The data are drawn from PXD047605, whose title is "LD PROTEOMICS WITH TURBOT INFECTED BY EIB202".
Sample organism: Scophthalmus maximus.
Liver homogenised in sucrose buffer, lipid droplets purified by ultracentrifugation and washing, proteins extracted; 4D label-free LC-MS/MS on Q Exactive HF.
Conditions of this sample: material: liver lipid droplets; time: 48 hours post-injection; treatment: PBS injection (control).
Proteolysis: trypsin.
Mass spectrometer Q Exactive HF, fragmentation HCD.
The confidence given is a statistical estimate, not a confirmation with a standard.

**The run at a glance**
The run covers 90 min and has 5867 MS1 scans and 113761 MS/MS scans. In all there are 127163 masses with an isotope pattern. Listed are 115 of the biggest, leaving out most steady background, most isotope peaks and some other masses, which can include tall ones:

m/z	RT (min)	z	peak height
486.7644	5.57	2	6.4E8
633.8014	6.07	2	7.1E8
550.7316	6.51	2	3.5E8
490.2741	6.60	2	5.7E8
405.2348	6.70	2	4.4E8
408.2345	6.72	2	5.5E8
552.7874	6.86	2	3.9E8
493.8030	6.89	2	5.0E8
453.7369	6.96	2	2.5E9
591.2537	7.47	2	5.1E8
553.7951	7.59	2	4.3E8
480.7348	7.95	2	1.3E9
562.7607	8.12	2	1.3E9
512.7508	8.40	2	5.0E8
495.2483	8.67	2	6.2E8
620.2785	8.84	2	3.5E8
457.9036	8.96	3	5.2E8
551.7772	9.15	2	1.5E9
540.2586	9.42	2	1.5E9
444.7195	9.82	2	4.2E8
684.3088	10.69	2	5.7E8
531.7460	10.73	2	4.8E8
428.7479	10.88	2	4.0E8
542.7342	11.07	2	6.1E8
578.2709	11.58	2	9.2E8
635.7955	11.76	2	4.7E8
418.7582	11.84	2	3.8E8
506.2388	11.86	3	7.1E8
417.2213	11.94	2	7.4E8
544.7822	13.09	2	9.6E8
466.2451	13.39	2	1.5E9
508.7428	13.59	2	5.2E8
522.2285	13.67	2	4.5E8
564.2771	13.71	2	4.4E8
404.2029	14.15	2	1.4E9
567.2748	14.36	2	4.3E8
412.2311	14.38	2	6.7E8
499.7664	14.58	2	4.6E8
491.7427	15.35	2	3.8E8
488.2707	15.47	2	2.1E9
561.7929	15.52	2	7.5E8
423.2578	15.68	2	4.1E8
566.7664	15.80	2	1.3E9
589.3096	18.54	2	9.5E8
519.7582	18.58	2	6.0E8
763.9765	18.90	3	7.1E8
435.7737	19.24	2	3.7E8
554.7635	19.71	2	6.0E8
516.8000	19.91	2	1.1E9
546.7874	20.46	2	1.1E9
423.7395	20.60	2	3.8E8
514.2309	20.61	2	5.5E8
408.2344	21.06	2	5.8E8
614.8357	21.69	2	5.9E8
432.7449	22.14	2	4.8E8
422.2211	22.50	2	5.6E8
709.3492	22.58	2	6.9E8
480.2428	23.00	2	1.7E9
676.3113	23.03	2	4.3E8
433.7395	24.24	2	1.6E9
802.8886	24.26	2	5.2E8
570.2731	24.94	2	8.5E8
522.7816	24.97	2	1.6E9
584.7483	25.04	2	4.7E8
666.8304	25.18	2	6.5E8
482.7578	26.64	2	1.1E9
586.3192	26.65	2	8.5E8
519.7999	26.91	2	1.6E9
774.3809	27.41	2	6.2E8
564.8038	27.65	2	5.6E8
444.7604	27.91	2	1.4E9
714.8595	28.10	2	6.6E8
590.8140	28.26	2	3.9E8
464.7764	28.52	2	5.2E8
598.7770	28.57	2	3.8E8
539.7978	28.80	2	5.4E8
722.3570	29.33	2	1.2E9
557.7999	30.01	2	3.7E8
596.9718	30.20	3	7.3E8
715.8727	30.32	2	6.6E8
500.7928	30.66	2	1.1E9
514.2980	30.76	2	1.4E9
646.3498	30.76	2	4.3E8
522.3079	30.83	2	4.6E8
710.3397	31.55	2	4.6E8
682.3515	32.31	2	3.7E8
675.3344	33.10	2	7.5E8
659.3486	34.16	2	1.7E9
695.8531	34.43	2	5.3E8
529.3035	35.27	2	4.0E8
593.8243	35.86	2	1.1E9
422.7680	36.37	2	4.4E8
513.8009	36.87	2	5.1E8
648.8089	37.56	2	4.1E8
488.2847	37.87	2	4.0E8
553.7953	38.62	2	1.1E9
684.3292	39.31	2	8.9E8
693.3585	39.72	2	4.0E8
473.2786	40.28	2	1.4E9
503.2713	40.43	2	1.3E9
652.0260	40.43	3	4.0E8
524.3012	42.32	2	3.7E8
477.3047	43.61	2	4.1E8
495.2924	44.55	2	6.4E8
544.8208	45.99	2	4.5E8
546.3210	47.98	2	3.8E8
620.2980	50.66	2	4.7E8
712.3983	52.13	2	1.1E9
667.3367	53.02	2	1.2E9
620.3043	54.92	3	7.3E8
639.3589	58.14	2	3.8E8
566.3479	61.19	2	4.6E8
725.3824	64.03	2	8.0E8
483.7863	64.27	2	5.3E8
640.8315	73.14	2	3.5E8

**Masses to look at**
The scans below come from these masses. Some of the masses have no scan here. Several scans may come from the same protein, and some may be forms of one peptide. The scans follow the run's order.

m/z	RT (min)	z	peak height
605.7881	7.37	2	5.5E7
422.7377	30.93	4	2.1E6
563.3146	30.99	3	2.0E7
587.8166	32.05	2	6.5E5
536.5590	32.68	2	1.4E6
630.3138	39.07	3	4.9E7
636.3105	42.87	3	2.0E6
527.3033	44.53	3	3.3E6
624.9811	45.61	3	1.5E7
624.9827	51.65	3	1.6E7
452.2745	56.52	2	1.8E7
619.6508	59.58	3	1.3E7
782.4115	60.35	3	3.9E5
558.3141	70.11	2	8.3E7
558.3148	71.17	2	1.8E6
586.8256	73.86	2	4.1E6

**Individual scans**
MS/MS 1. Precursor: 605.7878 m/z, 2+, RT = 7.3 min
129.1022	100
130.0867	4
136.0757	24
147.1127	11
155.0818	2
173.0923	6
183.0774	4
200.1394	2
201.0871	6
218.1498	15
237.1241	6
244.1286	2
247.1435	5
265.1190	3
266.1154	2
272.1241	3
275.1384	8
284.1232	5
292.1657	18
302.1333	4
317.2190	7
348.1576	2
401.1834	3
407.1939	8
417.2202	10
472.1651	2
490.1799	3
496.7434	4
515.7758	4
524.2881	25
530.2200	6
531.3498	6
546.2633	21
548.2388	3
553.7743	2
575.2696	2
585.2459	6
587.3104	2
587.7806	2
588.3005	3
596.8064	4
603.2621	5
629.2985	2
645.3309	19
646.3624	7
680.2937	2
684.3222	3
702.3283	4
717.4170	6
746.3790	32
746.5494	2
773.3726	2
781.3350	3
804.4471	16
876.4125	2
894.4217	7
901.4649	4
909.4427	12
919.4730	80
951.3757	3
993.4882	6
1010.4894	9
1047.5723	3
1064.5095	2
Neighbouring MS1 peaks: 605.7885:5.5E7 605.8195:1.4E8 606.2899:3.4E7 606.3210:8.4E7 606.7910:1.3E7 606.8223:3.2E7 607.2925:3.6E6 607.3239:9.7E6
Annotation: 417.2202: y4 | 546.2633: y5 | 645.3309: y6 | 746.3790: y7 | 909.4427: y8 | 1010.4894: y9 | 201.0871: b2 | 302.1333: b3 | 265.1190: y5-NH3++ | 496.7434: y9-H2O++ | 1064.5095: y10-NH3 | 183.0774: b2-H2O | 284.1232: b3-H2O | 548.2388: b5-H2O | 173.0923: a2 | 136.0757: immonium Y
Best candidate: EATYTVEGGQR, probability 0.99
Likely interfering peptide: YKDSADTIVAK/2 at m/z 605.82, with 147.1127: y1 | 218.1498: y2 | 292.1657: b2 | 317.2190: y3 | 407.1939: b3 | 531.3498: y5 | 717.4170: y7 | 781.3350: b7 | 804.4471: y8 | 894.4217: b8 | 919.4730: y9 | 993.4882: b9 | 1047.5723: y10

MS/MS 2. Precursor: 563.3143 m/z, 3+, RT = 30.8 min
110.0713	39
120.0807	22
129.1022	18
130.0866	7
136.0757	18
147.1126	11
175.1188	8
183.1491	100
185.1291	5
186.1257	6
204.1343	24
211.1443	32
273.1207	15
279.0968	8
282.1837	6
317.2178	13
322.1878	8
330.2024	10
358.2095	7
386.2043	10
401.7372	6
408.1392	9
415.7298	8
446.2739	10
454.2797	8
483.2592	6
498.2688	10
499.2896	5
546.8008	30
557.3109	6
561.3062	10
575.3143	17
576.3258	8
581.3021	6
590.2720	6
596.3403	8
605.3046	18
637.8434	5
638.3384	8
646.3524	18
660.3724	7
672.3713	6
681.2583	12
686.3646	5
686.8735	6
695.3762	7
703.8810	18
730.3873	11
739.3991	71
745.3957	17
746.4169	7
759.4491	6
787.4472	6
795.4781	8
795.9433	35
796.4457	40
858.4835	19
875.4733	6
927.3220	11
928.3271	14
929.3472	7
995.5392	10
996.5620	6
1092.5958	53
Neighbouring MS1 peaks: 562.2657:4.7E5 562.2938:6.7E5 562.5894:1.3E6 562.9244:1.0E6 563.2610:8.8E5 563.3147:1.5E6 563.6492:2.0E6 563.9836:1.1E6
Annotation: 147.1126: y1 | 204.1343: y2 | 317.2178: y3 | 454.2797: y4 | 745.3957: y6 | 858.4835: y7 | 995.5392: y8 | 498.2688: y8++ | 1092.5958: y9 | 546.8008: y9++ | 660.3724: y11++ | 703.8810: y12++ | 739.3991: y13++ | 795.9433: y14++ | 211.1443: b2 | 282.1837: b3 | 483.2592: b5 | 596.3403: b6 | 415.7298: b8++ | 686.3646: b12++ | 129.1022: y1-H2O | 130.0866: y1-NH3 | 186.1257: y2-H2O | 695.3762: y12-NH3++ | 730.3873: y13-H2O++ | 183.1491: a2 | 557.3109: prec-H2O+++ | 185.1291: internal LA | 273.1207: internal ASN | 386.2043: internal LASN | 110.0713: immonium H | 136.0757: immonium Y | 796.4457: y14++ isotope
Best candidate: PLASNLPHLYQHLGK, probability 0.99

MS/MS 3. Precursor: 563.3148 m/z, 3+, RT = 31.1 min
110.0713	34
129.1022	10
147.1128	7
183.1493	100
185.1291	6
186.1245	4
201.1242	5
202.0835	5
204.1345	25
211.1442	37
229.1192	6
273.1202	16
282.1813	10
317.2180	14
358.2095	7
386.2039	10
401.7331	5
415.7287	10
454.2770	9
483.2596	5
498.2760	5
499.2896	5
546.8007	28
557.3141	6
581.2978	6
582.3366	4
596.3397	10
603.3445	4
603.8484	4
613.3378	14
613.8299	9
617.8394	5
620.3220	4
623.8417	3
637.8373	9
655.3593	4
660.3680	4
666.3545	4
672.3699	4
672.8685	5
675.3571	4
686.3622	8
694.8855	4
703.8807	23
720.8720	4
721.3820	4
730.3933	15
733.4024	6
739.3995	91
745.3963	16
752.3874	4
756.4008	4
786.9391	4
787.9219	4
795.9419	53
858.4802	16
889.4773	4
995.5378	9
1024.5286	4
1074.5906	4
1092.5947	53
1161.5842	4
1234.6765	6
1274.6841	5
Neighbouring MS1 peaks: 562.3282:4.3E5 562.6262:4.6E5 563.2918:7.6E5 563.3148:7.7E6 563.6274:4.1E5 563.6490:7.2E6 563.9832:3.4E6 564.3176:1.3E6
The same precursor as scan 2 and at about the same time. Shared peaks include that scan's y8, y8++, y9, y9++, y11++, y12++, y13++ and y14++.
Annotation: 147.1128: y1 | 204.1345: y2 | 317.2180: y3 | 454.2770: y4 | 582.3366: y5 | 745.3963: y6 | 858.4802: y7 | 995.5378: y8 | 498.2760: y8++ | 1092.5947: y9 | 546.8007: y9++ | 603.3445: y10++ | 660.3680: y11++ | 703.8807: y12++ | 739.3995: y13++ | 795.9419: y14++ | 211.1442: b2 | 282.1813: b3 | 483.2596: b5 | 596.3397: b6 | 415.7287: b8++ | 686.3622: b12++ | 129.1022: y1-H2O | 186.1245: y2-H2O | 730.3933: y13-H2O++ | 786.9391: y14-H2O++ | 183.1493: a2 | 557.3141: prec-H2O+++ | 185.1291: internal LA | 202.0835: internal SN | 273.1202: internal ASN | 386.2039: internal LASN | 110.0713: immonium H | 603.8484: y10++ isotope
Best candidate: PLASNLPHLYQHLGK, probability 0.99

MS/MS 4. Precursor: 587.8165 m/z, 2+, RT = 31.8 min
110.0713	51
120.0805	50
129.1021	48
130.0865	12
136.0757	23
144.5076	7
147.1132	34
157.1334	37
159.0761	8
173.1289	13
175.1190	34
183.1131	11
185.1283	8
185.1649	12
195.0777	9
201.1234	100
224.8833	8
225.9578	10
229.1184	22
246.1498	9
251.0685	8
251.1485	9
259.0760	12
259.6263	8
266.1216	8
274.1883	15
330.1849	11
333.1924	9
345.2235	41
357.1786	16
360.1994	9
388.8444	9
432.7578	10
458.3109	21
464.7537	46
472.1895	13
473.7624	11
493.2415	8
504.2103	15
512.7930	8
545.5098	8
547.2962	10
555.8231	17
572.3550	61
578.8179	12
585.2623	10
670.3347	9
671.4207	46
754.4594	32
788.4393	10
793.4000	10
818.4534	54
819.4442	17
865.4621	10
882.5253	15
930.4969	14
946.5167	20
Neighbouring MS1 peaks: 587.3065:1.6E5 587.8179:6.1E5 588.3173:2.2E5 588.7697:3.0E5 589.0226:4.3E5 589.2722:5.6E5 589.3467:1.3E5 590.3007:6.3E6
Annotation: 175.1190: y1 | 274.1883: y2 | 345.2235: y3 | 458.3109: y4 | 572.3550: y5 | 671.4207: y6 | 818.4534: y7 | 946.5167: y8 | 473.7624: y8++ | 229.1184: b2 | 357.1786: b3 | 504.2103: b4 | 754.4594: y7-CH4SO | 585.2623: b5-H2O | 201.1234: a2 | 578.8179: prec-H2O++ | 157.1334: internal IA-CO | 185.1283: internal IA
Best candidate: DLQM(ox)VNIAVR, probability 0.99

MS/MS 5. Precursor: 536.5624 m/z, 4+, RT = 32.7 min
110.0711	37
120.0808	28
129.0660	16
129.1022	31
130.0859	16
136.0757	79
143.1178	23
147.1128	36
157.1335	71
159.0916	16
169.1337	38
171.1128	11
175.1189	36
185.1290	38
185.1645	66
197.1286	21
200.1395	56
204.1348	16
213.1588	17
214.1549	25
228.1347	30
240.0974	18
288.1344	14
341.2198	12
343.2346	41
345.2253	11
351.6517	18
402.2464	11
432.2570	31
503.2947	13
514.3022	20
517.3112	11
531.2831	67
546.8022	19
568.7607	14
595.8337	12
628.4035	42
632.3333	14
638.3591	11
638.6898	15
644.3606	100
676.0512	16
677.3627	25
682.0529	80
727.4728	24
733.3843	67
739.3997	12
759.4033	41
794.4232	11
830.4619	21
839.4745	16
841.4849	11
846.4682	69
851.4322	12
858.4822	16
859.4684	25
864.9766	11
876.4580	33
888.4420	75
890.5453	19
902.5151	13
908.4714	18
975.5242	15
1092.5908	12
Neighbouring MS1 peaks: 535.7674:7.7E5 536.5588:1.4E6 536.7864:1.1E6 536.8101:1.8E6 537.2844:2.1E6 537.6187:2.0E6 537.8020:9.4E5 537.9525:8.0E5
Compared with scan 3, this peptide measures about 455.30 Da heavier. The peaks in common include that scan's y1, y2, y7, y9, y9++ and y13++.
Annotation: 147.1128: y1 | 204.1348: y2 | 858.4822: y7 | 1092.5908: y9 | 546.8022: y9++ | 739.3997: y13++ | 644.3606: y17+++ | 682.0529: y18+++ | 213.1588: b2 | 129.1022: y1-H2O | 130.0859: y1-NH3 | 517.3112: b10-H2O++ | 185.1645: a2 | 110.0711: immonium H | 136.0757: immonium Y
Best candidate: VLSRPLASNLPHLYQHLGK, probability 0.75

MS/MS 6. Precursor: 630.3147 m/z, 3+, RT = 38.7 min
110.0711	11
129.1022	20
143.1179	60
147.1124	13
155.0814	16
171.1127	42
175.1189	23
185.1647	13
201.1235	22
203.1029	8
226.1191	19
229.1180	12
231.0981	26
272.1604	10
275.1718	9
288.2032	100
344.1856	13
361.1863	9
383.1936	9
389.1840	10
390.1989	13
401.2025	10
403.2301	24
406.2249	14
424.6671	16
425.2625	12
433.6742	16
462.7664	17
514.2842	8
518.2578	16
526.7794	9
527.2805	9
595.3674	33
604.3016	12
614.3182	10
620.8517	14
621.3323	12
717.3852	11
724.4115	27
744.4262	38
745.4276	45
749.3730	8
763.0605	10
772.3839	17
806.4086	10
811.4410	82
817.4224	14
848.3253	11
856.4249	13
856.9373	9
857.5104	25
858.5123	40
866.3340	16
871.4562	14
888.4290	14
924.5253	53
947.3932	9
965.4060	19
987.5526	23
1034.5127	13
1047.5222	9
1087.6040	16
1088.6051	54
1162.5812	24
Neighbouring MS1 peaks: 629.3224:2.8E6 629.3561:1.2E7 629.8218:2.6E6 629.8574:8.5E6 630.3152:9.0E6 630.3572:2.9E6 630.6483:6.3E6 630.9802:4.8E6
Annotation: 175.1189: y1 | 288.2032: y2 | 425.2625: y3 | 595.3674: y5 | 724.4115: y6 | 811.4410: y7 | 406.2249: y7++ | 924.5253: y8 | 462.7664: y8++ | 888.4290: y16++ | 171.1127: b2 | 866.3340: b8 | 965.4060: b9 | 749.3730: y13-NH3++ | 856.4249: y16-CH4SO++ | 848.3253: b8-H2O | 947.3932: b9-H2O | 143.1179: a2 | 201.1235: internal TV | 110.0711: immonium H
Best candidate: IGGM(ox)QM(ox)DTVLSEGLHLR, probability 0.99

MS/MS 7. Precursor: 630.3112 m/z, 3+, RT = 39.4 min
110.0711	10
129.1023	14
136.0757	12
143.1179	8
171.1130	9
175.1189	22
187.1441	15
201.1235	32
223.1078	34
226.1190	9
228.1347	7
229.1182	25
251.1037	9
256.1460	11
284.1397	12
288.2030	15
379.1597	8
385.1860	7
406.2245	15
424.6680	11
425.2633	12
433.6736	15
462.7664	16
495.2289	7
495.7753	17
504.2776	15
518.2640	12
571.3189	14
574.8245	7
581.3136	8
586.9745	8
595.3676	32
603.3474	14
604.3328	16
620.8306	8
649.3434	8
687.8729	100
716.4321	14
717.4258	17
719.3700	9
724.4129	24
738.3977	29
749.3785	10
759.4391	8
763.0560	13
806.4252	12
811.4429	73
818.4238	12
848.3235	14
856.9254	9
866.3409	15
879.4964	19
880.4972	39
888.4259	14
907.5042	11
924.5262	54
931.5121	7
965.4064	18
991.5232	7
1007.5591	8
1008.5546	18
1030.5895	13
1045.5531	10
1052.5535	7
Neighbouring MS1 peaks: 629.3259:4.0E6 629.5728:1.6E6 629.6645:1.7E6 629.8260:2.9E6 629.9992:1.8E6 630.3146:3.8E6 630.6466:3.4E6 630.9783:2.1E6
The same precursor as scan 6. Shared peaks include that scan's y3, y5, y6, y7, y7++, y8, y8++ and y16++.
Annotation: 175.1189: y1 | 288.2030: y2 | 425.2633: y3 | 595.3676: y5 | 724.4129: y6 | 811.4429: y7 | 406.2245: y7++ | 924.5262: y8 | 462.7664: y8++ | 888.4259: y16++ | 171.1130: b2 | 228.1347: b3 | 866.3409: b8 | 965.4064: b9 | 907.5042: y8-NH3 | 749.3785: y13-NH3++ | 848.3235: b8-H2O | 143.1179: a2 | 110.0711: immonium H
Best candidate: IGGM(ox)QM(ox)DTVLSEGLHLR, probability 0.99
Likely interfering peptide: SYQYLVESIR/2 at m/z 629.33, with 251.1037: b2 | 379.1597: b3 | 504.2776: y4 | 603.3474: y5 | 716.4321: y6 | 879.4964: y7 | 1007.5591: y8

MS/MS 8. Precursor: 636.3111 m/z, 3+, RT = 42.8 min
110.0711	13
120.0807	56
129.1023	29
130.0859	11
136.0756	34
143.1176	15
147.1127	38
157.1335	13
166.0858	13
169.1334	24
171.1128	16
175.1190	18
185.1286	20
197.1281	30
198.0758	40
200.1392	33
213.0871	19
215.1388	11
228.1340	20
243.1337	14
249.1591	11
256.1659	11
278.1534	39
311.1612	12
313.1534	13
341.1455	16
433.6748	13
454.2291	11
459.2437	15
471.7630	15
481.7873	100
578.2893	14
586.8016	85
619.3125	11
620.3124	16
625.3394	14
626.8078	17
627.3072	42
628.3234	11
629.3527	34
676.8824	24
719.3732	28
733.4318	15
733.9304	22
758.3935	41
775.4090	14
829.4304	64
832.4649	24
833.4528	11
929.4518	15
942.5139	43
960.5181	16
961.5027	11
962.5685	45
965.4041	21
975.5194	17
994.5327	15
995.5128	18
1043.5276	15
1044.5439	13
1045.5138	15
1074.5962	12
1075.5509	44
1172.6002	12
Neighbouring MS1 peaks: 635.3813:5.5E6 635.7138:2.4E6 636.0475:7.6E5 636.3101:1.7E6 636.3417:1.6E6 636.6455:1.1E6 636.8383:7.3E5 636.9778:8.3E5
Annotation: 175.1190: y1 | 459.2437: y3 | 629.3527: y5 | 758.3935: y6 | 829.4304: y7 | 942.5139: y8 | 471.7630: y8++ | 171.1128: b2 | 228.1340: b3 | 965.4041: b9 | 278.1534: y4-NH3++ | 143.1176: a2 | 200.1392: a3 | 110.0711: immonium H | 120.0807: immonium F
Best candidate: IGGM(ox)QM(ox)DTVLAEGLHFR, probability 0.99
Likely interfering peptide: VPDQLVNLDMK/2 at m/z 636.34, with 147.1127: y1 | 197.1281: b2 | 719.3732: y6 | 960.5181: y8 | 1075.5509: y9 | 1172.6002: y10

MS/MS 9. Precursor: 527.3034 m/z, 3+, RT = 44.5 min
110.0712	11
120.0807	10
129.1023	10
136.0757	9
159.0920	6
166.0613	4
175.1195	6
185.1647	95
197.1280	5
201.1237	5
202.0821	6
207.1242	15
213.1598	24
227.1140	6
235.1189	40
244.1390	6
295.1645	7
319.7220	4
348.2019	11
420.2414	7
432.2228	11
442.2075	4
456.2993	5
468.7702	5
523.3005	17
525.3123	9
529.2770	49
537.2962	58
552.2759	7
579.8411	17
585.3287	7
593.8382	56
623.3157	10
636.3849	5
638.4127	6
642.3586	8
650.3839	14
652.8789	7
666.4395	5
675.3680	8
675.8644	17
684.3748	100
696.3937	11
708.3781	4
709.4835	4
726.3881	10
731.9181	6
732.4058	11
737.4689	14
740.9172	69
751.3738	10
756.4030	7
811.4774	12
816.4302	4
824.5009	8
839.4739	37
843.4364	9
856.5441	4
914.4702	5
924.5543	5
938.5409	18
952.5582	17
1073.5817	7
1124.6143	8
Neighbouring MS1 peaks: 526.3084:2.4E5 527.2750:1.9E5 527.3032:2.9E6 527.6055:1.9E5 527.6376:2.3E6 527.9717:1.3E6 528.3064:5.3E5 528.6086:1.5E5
Annotation: 295.1645: y2 | 432.2228: y3 | 529.2770: y4 | 642.3586: y5 | 756.4030: y6 | 843.4364: y7 | 914.4702: y8 | 1124.6143: y10 | 684.3748: y12++ | 740.9172: y13++ | 213.1598: b2 | 456.2993: b4 | 666.4395: b6 | 737.4689: b7 | 824.5009: b8 | 938.5409: b9 | 675.3680: y12-H2O++ | 675.8644: y12-NH3++ | 731.9181: y13-H2O++ | 732.4058: y13-NH3++ | 185.1647: a2 | 201.1237: internal LS | 202.0821: internal SN | 207.1242: internal PH-CO | 235.1189: internal PH | 244.1390: internal SR | 348.2019: internal LPH | 110.0712: immonium H | 136.0757: immonium Y
Best candidate: VLSRPLASNLPHLY, probability 0.99

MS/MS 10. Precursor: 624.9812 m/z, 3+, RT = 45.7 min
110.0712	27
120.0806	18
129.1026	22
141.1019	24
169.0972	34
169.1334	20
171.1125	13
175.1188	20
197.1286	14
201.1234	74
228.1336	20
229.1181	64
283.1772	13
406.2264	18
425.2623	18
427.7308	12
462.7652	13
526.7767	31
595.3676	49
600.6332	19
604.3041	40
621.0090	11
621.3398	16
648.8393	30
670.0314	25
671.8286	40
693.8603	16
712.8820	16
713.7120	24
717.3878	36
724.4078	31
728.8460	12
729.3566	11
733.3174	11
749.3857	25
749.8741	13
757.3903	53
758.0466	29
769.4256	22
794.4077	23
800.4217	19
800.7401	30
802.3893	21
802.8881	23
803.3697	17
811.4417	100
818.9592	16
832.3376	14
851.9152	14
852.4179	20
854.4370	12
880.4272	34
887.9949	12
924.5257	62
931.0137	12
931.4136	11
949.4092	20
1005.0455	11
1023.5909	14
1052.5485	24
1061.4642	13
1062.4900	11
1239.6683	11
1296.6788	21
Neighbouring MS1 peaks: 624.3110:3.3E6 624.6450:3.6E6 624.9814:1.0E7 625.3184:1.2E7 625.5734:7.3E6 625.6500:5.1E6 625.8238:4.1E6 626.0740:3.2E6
Against scan 7, the neutral mass is about 15.99 Da lighter. Shared peaks include scan 7's y1, y3, y5, y6, y7, y7++, y8 and y8++. Shifted by that mass, divided by the ion's charge: scan 7's b9 to 949.4092, y16++ to 880.4272.
Annotation: 175.1188: y1 | 425.2623: y3 | 595.3676: y5 | 724.4078: y6 | 811.4417: y7 | 406.2264: y7++ | 924.5257: y8 | 462.7652: y8++ | 1023.5909: y9 | 1239.6683: y11 | 693.8603: y12++ | 851.9152: y15++ | 880.4272: y16++ | 171.1125: b2 | 228.1336: b3 | 949.4092: b9 | 1062.4900: b10 | 794.4077: y7-NH3 | 832.3376: b8-H2O | 110.0712: immonium H | 852.4179: y15++ isotope
Best candidate: IGGMQM(ox)DTVLSEGLHLR, probability 0.85; alternatively IGGM(ox)QMDTVLSEGLHLR, probability 0.15

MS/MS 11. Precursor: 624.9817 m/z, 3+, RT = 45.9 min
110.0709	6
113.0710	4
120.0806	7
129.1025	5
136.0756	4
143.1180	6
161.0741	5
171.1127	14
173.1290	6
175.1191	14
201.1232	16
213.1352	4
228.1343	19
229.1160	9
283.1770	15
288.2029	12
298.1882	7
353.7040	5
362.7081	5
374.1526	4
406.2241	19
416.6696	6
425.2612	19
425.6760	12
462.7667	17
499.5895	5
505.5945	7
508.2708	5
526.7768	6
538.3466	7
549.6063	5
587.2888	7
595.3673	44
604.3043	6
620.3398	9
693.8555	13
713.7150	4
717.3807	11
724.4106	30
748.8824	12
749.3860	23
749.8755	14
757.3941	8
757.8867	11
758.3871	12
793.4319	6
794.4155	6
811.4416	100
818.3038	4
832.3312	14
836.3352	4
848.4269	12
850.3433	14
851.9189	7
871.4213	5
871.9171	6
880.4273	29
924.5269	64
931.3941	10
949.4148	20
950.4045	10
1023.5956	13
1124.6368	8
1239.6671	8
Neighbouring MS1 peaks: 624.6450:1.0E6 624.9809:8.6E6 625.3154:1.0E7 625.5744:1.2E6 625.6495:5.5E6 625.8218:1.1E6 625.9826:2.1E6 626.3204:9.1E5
Same precursor as scan 10 and at about the same time. Shared peaks include that scan's y7++, y8, y8++, y9, y11, y12++, y15++ and y16++.
Annotation: 175.1191: y1 | 288.2029: y2 | 425.2612: y3 | 213.1352: y3++ | 538.3466: y4 | 595.3673: y5 | 298.1882: y5++ | 724.4106: y6 | 362.7081: y6++ | 811.4416: y7 | 406.2241: y7++ | 924.5269: y8 | 462.7667: y8++ | 1023.5956: y9 | 1124.6368: y10 | 1239.6671: y11 | 620.3398: y11++ | 693.8555: y12++ | 757.8867: y13++ | 851.9189: y15++ | 880.4273: y16++ | 587.2888: y16+++ | 171.1127: b2 | 228.1343: b3 | 850.3433: b8 | 949.4148: b9 | 353.7040: y6-H2O++ | 793.4319: y7-H2O | 794.4155: y7-NH3 | 748.8824: y13-H2O++ | 848.4269: y16-CH4SO++ | 871.4213: y16-H2O++ | 871.9171: y16-NH3++ | 832.3312: b8-H2O | 931.3941: b9-H2O | 143.1180: a2 | 173.1290: internal TV-CO | 201.1232: internal TV | 110.0709: immonium H | 758.3871: y13++ isotope
Best candidate: IGGMQM(ox)DTVLSEGLHLR, probability 0.98

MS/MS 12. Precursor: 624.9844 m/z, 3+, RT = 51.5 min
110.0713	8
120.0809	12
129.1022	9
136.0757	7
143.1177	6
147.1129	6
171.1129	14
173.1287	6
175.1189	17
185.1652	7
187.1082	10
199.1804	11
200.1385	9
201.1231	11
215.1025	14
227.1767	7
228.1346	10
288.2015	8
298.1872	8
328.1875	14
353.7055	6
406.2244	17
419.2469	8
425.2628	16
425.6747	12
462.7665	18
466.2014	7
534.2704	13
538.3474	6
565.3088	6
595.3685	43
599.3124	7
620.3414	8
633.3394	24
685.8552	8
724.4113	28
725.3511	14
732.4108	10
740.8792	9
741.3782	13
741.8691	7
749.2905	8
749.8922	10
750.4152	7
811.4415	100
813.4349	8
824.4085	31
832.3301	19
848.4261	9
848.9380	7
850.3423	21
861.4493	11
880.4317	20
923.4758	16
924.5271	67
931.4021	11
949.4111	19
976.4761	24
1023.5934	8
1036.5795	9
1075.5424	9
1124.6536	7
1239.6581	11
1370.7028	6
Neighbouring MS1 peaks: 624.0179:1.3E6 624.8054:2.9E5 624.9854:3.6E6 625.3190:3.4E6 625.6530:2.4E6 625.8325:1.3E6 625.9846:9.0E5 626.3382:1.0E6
The same precursor as scan 11, but 6 min later. A modification may sit on another residue here, which would move the fragments between the two sites. Shared peaks include that scan's y7++, y8, y8++, y9, y10, y11, y11++ and y16++.
Annotation: 175.1189: y1 | 288.2015: y2 | 425.2628: y3 | 538.3474: y4 | 595.3685: y5 | 298.1872: y5++ | 724.4113: y6 | 811.4415: y7 | 406.2244: y7++ | 924.5271: y8 | 462.7665: y8++ | 1023.5934: y9 | 1124.6536: y10 | 1239.6581: y11 | 620.3414: y11++ | 1370.7028: y12 | 685.8552: y12++ | 749.8922: y13++ | 880.4317: y16++ | 171.1129: b2 | 228.1346: b3 | 749.2905: b7 | 850.3423: b8 | 949.4111: b9 | 353.7055: y6-H2O++ | 740.8792: y13-H2O++ | 741.3782: y13-NH3++ | 848.4261: y16-CH4SO++ | 832.3301: b8-H2O | 931.4021: b9-H2O | 143.1177: a2 | 200.1385: a3 | 173.1287: internal TV-CO | 201.1231: internal TV | 110.0713: immonium H
Best candidate: IGGM(ox)QMDTVLSEGLHLR, probability 0.98
Likely interfering peptide: DVLVVC(cam)GSVFR/2 at m/z 625.83, with 215.1025: b2 | 328.1875: b3 | 565.3088: y5 | 824.4085: y7 | 923.4758: y8

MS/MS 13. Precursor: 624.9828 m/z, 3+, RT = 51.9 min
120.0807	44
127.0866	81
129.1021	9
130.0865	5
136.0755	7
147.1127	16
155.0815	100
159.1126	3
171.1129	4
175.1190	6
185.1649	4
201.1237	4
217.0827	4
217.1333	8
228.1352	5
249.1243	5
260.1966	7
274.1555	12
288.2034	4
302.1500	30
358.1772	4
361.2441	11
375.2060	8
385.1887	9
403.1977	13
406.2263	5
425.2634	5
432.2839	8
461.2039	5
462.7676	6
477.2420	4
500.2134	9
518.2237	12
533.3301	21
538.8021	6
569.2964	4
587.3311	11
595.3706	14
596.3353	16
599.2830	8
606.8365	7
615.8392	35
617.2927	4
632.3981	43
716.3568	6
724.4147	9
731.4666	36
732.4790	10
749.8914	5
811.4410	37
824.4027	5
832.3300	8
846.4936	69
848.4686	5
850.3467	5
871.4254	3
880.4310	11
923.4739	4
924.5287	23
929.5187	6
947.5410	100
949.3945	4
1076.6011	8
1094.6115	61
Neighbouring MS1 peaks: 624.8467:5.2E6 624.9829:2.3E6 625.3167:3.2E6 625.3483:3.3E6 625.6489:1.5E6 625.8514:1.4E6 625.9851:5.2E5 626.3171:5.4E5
The same precursor as scan 11, but 6 min later. A modification may sit on another residue here, which would move the fragments between the two sites. Shared peaks include scan 11's y3, y5, y6, y7, y7++, y8, y8++ and y16++.
Annotation: 175.1190: y1 | 288.2034: y2 | 425.2634: y3 | 595.3706: y5 | 724.4147: y6 | 811.4410: y7 | 406.2263: y7++ | 924.5287: y8 | 462.7676: y8++ | 749.8914: y13++ | 880.4310: y16++ | 171.1129: b2 | 228.1352: b3 | 850.3467: b8 | 871.4254: y16-H2O++ | 832.3300: b8-H2O
Best candidate: IGGM(ox)QMDTVLSEGLHLR, probability 0.80; alternatively IGGMQM(ox)DTVLSEGLHLR, probability 0.10
Likely interfering peptide: GPFTDVVTATLK/2 at m/z 624.84, with 147.1127: y1 | 155.0815: b2 | 260.1966: y2 | 302.1500: b3 | 361.2441: y3 | 403.1977: b4 | 432.2839: y4 | 518.2237: b5 | 533.3301: y5 | 617.2927: b6 | 632.3981: y6 | 731.4666: y7 | 846.4936: y8 | 947.5410: y9 | 1094.6115: y10

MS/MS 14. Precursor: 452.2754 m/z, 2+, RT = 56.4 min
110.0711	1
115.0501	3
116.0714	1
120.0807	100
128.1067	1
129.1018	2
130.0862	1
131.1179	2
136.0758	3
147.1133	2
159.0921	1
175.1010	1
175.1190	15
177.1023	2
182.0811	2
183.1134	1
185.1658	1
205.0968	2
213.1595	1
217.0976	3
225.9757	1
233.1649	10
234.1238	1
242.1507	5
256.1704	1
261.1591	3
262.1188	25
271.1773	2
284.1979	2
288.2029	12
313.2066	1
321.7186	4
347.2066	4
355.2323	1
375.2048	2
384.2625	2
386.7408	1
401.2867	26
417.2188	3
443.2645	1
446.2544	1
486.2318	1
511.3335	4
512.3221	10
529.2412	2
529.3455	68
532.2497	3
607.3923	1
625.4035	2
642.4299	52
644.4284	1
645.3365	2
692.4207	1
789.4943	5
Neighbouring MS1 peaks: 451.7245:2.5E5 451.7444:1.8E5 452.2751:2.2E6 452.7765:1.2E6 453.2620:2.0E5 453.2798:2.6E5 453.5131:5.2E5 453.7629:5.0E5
Annotation: 175.1190: y1 | 288.2029: y2 | 401.2867: y3 | 529.3455: y4 | 642.4299: y5 | 321.7186: y5++ | 789.4943: y6 | 115.0501: b1 | 262.1188: b2 | 375.2048: b3 | 271.1773: y2-NH3 | 384.2625: y3-NH3 | 511.3335: y4-H2O | 512.3221: y4-NH3 | 625.4035: y5-NH3 | 313.2066: y5-NH3++ | 386.7408: y6-NH3++ | 486.2318: b4-NH3 | 234.1238: a2 | 347.2066: a3 | 443.2645: prec-H2O++ | 233.1649: internal FL-CO | 242.1507: internal LQ | 261.1591: internal FL | 355.2323: internal LQL | 120.0807: immonium F
Best candidate: (cam)-GFLQLLR, probability 0.85

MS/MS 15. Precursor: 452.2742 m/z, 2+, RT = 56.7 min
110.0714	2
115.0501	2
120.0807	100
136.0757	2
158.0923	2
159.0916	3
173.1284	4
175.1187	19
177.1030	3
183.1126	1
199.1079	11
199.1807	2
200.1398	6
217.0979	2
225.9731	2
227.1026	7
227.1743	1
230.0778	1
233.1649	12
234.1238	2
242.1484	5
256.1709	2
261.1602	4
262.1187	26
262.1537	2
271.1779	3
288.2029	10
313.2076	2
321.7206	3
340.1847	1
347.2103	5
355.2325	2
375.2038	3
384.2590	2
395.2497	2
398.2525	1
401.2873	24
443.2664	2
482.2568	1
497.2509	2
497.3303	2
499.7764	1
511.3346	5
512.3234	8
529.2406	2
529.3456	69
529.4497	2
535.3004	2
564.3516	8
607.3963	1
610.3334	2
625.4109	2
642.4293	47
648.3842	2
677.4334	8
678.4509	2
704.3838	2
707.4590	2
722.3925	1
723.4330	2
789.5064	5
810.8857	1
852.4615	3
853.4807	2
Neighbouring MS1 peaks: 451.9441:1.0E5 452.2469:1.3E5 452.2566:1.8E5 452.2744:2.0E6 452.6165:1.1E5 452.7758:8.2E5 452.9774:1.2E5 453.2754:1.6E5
Same precursor as scan 14 and at about the same time. Recurring here: scan 14's b2, b3, y1, y2, y3, y4, y5 and y5++.
Annotation: 175.1187: y1 | 288.2029: y2 | 401.2873: y3 | 529.3456: y4 | 642.4293: y5 | 321.7206: y5++ | 395.2497: y6++ | 115.0501: b1 | 262.1187: b2 | 375.2038: b3 | 158.0923: y1-NH3 | 271.1779: y2-NH3 | 384.2590: y3-NH3 | 511.3346: y4-H2O | 512.3234: y4-NH3 | 313.2076: y5-NH3++ | 234.1238: a2 | 347.2103: a3 | 443.2664: prec-H2O++ | 199.1807: internal LL-CO | 227.1743: internal LL | 233.1649: internal FL-CO | 242.1484: internal LQ | 261.1602: internal FL | 355.2325: internal LQL | 120.0807: immonium F
Best candidate: (cam)-GFLQLLR, probability 0.90

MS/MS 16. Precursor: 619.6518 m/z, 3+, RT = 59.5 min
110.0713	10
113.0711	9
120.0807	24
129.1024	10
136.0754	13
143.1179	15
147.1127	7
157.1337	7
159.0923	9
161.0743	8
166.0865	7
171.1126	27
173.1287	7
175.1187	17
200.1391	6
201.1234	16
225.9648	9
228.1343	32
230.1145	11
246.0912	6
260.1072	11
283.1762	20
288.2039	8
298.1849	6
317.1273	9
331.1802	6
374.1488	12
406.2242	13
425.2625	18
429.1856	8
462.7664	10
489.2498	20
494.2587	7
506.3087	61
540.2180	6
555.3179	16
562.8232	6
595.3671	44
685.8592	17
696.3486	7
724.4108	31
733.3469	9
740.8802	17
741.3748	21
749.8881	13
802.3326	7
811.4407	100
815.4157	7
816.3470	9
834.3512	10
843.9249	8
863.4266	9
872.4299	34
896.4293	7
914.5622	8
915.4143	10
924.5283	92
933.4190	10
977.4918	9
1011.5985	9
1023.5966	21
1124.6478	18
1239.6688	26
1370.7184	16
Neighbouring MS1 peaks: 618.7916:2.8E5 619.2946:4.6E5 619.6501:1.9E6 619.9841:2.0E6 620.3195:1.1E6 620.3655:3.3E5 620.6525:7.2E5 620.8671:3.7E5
Compared with scan 10, this peptide measures about 15.99 Da lighter. The peaks in common include that scan's y5, y6, y7, y7++, y8, y8++, y9 and y11. Shifted by that mass, divided by the ion's charge: scan 10's b9 to 933.4190, y12++ to 685.8592, y15++ to 843.9249, y16++ to 872.4299.
Annotation: 175.1187: y1 | 288.2039: y2 | 425.2625: y3 | 595.3671: y5 | 298.1849: y5++ | 724.4108: y6 | 811.4407: y7 | 406.2242: y7++ | 924.5283: y8 | 462.7664: y8++ | 1023.5966: y9 | 1124.6478: y10 | 562.8232: y10++ | 1239.6688: y11 | 1370.7184: y12 | 685.8592: y12++ | 749.8881: y13++ | 815.4157: y14++ | 843.9249: y15++ | 872.4299: y16++ | 171.1126: b2 | 228.1343: b3 | 834.3512: b8 | 933.4190: b9 | 740.8802: y13-H2O++ | 741.3748: y13-NH3++ | 863.4266: y16-H2O++ | 816.3470: b8-H2O | 915.4143: b9-H2O | 143.1179: a2 | 200.1391: a3 | 173.1287: internal TV-CO | 201.1234: internal TV | 246.0912: internal GGM | 260.1072: internal MQ | 317.1273: internal GMQ | 374.1488: internal GGMQ | 110.0713: immonium H
Best candidate: IGGMQMDTVLSEGLHLR, probability 0.99

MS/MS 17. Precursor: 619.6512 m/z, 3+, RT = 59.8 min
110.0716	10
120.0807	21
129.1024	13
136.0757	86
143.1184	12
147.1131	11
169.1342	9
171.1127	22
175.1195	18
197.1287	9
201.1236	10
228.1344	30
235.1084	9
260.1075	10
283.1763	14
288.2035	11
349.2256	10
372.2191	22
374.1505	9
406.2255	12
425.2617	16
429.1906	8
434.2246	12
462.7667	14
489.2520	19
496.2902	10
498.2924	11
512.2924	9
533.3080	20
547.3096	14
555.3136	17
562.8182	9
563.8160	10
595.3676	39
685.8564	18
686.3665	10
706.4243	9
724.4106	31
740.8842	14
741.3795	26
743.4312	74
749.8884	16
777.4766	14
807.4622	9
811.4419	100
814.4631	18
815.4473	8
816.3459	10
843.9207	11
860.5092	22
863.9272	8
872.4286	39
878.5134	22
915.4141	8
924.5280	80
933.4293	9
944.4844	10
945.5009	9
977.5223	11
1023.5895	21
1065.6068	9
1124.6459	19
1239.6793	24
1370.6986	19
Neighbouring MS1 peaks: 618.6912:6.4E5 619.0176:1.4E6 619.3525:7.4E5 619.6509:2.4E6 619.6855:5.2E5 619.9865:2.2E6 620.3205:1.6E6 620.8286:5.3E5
Same precursor as scan 16 and at about the same time. The peaks in common include scan 16's y10, y10++, y11, y12, y12++, y13++, y15++ and y16++.
Annotation: 175.1195: y1 | 288.2035: y2 | 425.2617: y3 | 595.3676: y5 | 724.4106: y6 | 811.4419: y7 | 406.2255: y7++ | 924.5280: y8 | 462.7667: y8++ | 1023.5895: y9 | 1124.6459: y10 | 562.8182: y10++ | 1239.6793: y11 | 1370.6986: y12 | 685.8564: y12++ | 749.8884: y13++ | 843.9207: y15++ | 872.4286: y16++ | 171.1127: b2 | 228.1344: b3 | 740.8842: y13-H2O++ | 741.3795: y13-NH3++ | 816.3459: b8-H2O | 915.4141: b9-H2O | 143.1184: a2 | 201.1236: internal TV | 260.1075: internal MQ | 374.1505: internal GGMQ | 110.0716: immonium H
Best candidate: IGGMQMDTVLSEGLHLR, probability 0.99

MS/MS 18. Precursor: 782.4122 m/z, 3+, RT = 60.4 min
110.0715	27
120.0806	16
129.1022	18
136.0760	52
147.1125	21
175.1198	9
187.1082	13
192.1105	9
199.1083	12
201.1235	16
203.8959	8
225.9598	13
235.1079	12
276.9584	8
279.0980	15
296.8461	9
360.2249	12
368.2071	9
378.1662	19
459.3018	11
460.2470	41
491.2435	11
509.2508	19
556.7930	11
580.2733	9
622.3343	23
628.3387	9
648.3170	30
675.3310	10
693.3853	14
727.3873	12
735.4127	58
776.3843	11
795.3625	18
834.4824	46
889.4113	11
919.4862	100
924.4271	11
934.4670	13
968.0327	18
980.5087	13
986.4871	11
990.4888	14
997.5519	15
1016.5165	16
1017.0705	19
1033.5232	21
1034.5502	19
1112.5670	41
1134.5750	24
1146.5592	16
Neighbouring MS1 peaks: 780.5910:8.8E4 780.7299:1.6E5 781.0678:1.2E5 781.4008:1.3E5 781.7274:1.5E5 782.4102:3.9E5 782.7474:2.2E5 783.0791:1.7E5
Annotation: 147.1125: y1 | 360.2249: y3 | 693.3853: y6 | 919.4862: y8 | 460.2470: y8++ | 1033.5232: y9 | 1134.5750: y10 | 509.2508: b5 | 622.3343: b6 | 735.4127: b7 | 368.2071: b7++ | 834.4824: b8 | 997.5519: b9 | 1112.5670: b10 | 556.7930: b10++ | 129.1022: y1-H2O | 1016.5165: y9-NH3 | 491.2435: b5-H2O | 980.5087: b9-NH3 | 201.1235: internal VT | 235.1079: internal SF | 279.0980: internal YD | 378.1662: internal VYD | 110.0715: immonium H | 120.0806: immonium F | 136.0760: immonium Y
Best candidate: NTHGVIIVYDVTNPESFVNVK, probability 0.99

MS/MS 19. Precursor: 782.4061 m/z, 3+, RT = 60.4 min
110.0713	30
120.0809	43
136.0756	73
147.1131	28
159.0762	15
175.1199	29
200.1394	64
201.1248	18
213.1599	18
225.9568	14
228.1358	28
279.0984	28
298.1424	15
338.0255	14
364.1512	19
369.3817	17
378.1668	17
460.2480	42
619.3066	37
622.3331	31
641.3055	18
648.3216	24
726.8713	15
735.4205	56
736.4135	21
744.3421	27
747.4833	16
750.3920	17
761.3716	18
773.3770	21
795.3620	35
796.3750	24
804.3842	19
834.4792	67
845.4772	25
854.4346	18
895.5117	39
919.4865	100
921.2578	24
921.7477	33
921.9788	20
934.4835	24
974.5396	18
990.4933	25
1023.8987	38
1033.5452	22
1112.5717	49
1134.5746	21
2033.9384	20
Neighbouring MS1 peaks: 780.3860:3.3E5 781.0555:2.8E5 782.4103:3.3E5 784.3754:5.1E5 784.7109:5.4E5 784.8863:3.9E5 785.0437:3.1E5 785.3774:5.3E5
Same precursor as scan 18 and at about the same time. The peaks in common include scan 18's b7, b8, b10, y1, y8, y8++, y9 and y10.
Annotation: 147.1131: y1 | 919.4865: y8 | 460.2480: y8++ | 1033.5452: y9 | 1134.5746: y10 | 622.3331: b6 | 735.4205: b7 | 834.4792: b8 | 1112.5717: b10 | 364.1512: internal ESF | 378.1668: internal VYD | 110.0713: immonium H | 120.0809: immonium F | 136.0756: immonium Y
Best candidate: NTHGVIIVYDVTNPESFVNVK, probability 0.90

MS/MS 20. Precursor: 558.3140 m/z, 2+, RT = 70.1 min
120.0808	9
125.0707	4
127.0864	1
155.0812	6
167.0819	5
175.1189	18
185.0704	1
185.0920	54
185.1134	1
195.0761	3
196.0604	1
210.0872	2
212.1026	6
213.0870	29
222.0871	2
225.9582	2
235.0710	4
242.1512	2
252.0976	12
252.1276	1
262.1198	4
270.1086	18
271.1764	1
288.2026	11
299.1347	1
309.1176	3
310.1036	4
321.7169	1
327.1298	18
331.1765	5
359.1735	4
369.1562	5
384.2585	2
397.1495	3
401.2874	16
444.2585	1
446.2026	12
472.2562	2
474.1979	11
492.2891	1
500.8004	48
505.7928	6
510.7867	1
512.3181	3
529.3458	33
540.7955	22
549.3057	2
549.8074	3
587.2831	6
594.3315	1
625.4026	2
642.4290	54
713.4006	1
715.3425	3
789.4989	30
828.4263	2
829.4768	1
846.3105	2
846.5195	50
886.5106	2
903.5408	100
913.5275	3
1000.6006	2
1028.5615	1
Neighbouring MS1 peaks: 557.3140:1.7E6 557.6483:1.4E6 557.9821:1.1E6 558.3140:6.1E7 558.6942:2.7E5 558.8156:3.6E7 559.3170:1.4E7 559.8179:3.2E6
Compared with scan 14, this peptide measures about 212.08 Da heavier. Shared peaks include scan 14's y1, y2, y3, y4, y5, y5++ and y6. Moved by the same mass: that scan's b1 to 327.1298 (b4 here), b2 to 474.1979 (b5 here), b3 to 587.2831 (b6 here).
Annotation: 175.1189: y1 | 288.2026: y2 | 401.2874: y3 | 529.3458: y4 | 642.4290: y5 | 321.7169: y5++ | 789.4989: y6 | 846.5195: y7 | 903.5408: y8 | 1000.6006: y9 | 500.8004: y9++ | 213.0870: b2 | 270.1086: b3 | 327.1298: b4 | 474.1979: b5 | 587.2831: b6 | 715.3425: b7 | 828.4263: b8 | 271.1764: y2-NH3 | 384.2585: y3-NH3 | 512.3181: y4-NH3 | 625.4026: y5-NH3 | 886.5106: y8-NH3 | 492.2891: y9-NH3++ | 195.0761: b2-H2O | 252.0976: b3-H2O | 309.1176: b4-H2O | 185.0920: a2 | 299.1347: a4 | 446.2026: a5 | 549.3057: prec-H2O++ | 127.0864: internal PG-CO | 155.0812: internal PG | 212.1026: internal PGG | 242.1512: internal LQ | 262.1198: internal GGF | 359.1735: internal PGGF | 472.2562: internal PGGFL | 120.0808: immonium F
Best candidate: DPGGFLQLLR, probability 0.99

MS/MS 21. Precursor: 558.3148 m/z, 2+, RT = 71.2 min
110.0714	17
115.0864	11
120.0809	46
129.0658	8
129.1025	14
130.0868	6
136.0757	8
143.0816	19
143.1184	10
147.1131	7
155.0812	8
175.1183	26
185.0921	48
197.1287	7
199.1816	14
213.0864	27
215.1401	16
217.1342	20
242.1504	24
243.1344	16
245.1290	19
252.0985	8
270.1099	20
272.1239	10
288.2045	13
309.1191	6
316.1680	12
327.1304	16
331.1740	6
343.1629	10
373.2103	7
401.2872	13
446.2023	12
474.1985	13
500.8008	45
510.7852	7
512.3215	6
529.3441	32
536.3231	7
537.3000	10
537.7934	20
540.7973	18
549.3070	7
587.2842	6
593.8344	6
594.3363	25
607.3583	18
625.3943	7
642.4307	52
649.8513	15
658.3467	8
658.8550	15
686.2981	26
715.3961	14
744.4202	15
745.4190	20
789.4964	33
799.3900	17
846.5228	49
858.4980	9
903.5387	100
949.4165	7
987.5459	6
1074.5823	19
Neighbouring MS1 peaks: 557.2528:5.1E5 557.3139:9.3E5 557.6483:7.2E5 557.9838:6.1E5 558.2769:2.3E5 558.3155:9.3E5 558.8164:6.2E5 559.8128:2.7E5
The same precursor as scan 20. Shared peaks include scan 20's y2, y3, y4, y5, y6, y7, y8 and y9++.
Annotation: 175.1183: y1 | 288.2045: y2 | 401.2872: y3 | 529.3441: y4 | 642.4307: y5 | 789.4964: y6 | 846.5228: y7 | 903.5387: y8 | 500.8008: y9++ | 213.0864: b2 | 270.1099: b3 | 327.1304: b4 | 474.1985: b5 | 587.2842: b6 | 512.3215: y4-NH3 | 625.3943: y5-NH3 | 252.0985: b3-H2O | 309.1191: b4-H2O | 185.0921: a2 | 446.2023: a5 | 549.3070: prec-H2O++ | 155.0812: internal PG | 120.0809: immonium F
Best candidate: DPGGFLQLLR, probability 0.99
Likely interfering peptide: AGLLELSELHAFTLR/3 at m/z 557.31, with 129.0658: b2 | 242.1504: b3 | 536.3231: y4 | 607.3583: y5 | 744.4202: y6

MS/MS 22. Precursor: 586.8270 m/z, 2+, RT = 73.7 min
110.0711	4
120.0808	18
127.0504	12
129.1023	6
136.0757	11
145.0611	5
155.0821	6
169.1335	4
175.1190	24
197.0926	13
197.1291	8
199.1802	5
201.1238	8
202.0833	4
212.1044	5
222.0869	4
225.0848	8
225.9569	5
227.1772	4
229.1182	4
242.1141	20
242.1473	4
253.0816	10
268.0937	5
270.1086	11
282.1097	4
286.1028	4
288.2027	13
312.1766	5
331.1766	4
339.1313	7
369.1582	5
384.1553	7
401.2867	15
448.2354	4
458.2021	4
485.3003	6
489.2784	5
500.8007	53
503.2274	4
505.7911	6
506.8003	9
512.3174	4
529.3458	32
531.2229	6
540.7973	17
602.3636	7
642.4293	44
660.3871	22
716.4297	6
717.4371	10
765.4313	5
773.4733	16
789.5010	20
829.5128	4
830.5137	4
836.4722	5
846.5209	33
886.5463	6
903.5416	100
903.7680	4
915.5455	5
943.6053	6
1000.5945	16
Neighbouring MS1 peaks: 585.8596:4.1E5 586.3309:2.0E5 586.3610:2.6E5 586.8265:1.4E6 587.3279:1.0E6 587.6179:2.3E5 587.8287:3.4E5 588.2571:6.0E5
Against scan 21, this peptide measures about 57.02 Da heavier. Recurring here: scan 21's y2, y3, y4, y5, y6, y7, y8 and y9++. Shifted by that mass: scan 21's b2 to 270.1086, b4 to 384.1553, b5 to 531.2229.
Annotation: 175.1190: y1 | 288.2027: y2 | 401.2867: y3 | 529.3458: y4 | 642.4293: y5 | 789.5010: y6 | 846.5209: y7 | 903.5416: y8 | 1000.5945: y9 | 500.8007: y9++ | 270.1086: b2 | 384.1553: b4 | 531.2229: b5 | 512.3174: y4-NH3 | 145.0611: a1 | 242.1141: a2 | 503.2274: a5 | 155.0821: internal PG | 199.1802: internal LL-CO | 212.1044: internal PGG | 227.1772: internal LL | 120.0808: immonium F
Best candidate: (cam)-DPGGFLQLLR, probability 0.80; alternatively D(cam)PGGFLQLLR, probability 0.10

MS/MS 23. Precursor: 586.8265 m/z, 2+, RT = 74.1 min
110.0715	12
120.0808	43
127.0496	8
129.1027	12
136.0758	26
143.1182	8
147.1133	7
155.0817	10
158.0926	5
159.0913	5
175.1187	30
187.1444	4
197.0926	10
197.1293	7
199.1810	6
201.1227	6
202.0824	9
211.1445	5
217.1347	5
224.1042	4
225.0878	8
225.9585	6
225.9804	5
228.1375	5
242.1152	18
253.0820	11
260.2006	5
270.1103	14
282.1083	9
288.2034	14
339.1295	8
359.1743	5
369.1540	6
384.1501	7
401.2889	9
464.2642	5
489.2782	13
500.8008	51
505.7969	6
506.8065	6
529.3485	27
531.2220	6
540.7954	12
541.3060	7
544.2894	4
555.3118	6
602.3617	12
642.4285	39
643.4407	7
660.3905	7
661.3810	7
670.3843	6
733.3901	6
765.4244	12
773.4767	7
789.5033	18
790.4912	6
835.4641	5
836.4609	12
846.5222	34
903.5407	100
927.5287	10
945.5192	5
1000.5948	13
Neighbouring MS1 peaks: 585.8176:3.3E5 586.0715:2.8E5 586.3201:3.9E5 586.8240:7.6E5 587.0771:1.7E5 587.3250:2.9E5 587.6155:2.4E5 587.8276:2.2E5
Against scan 21, this peptide measures about 57.02 Da heavier. Shared peaks include scan 21's y2, y3, y4, y5, y6, y7, y8 and y9++. Shifted by that mass: scan 21's b2 to 270.1103, b4 to 384.1501, b5 to 531.2220.
Annotation: 175.1187: y1 | 288.2034: y2 | 401.2889: y3 | 529.3485: y4 | 642.4285: y5 | 789.5033: y6 | 846.5222: y7 | 903.5407: y8 | 1000.5948: y9 | 500.8008: y9++ | 270.1103: b2 | 384.1501: b4 | 531.2220: b5 | 158.0926: y1-NH3 | 242.1152: a2 | 155.0817: internal PG | 359.1743: internal PGGF | 120.0808: immonium F
Best candidate: (cam)-DPGGFLQLLR, probability 0.70; alternatively D(cam)PGGFLQLLR, probability 0.15

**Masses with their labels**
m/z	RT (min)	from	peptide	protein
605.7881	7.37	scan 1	EATYTVEGGQR	phb2a
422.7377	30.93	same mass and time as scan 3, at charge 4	PLASNLPHLYQHLGK	phb2a
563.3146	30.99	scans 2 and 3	PLASNLPHLYQHLGK	phb2a
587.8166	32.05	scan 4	DLQM(ox)VNIAVR	a variant or close relative of phb2a
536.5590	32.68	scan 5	VLSRPLASNLPHLYQHLGK (uncertain)	phb2a, if the peptide is right
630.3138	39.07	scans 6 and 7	IGGM(ox)QM(ox)DTVLSEGLHLR	phb2a
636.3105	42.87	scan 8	IGGM(ox)QM(ox)DTVLAEGLHFR	a variant or close relative of phb2a
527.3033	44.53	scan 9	VLSRPLASNLPHLY	phb2a
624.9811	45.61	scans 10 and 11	IGGMQM(ox)DTVLSEGLHLR	phb2a
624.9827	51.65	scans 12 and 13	IGGM(ox)QMDTVLSEGLHLR	phb2a
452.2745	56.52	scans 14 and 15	(cam)-GFLQLLR	phb2a
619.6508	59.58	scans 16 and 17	IGGMQMDTVLSEGLHLR	phb2a
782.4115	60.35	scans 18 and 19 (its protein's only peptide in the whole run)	NTHGVIIVYDVTNPESFVNVK	Ras-related protein Rab-35 (A0A2U9CU47) (rests on one peptide)
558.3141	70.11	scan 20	DPGGFLQLLR	phb2a
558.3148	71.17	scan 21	DPGGFLQLLR	phb2a
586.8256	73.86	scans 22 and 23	(cam)-DPGGFLQLLR (site uncertain)	phb2a

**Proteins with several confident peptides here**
- Scans 1, 2, 3, 4, 6, 7, 8, 9, 10, 11, 12, 13, 14, 15, 16, 17, 20, 21, 22 and 23: 8 peptides of Prohibitin (phb2a, A0A2U9BI12) or of its close relatives. Scan 5 may belong here too.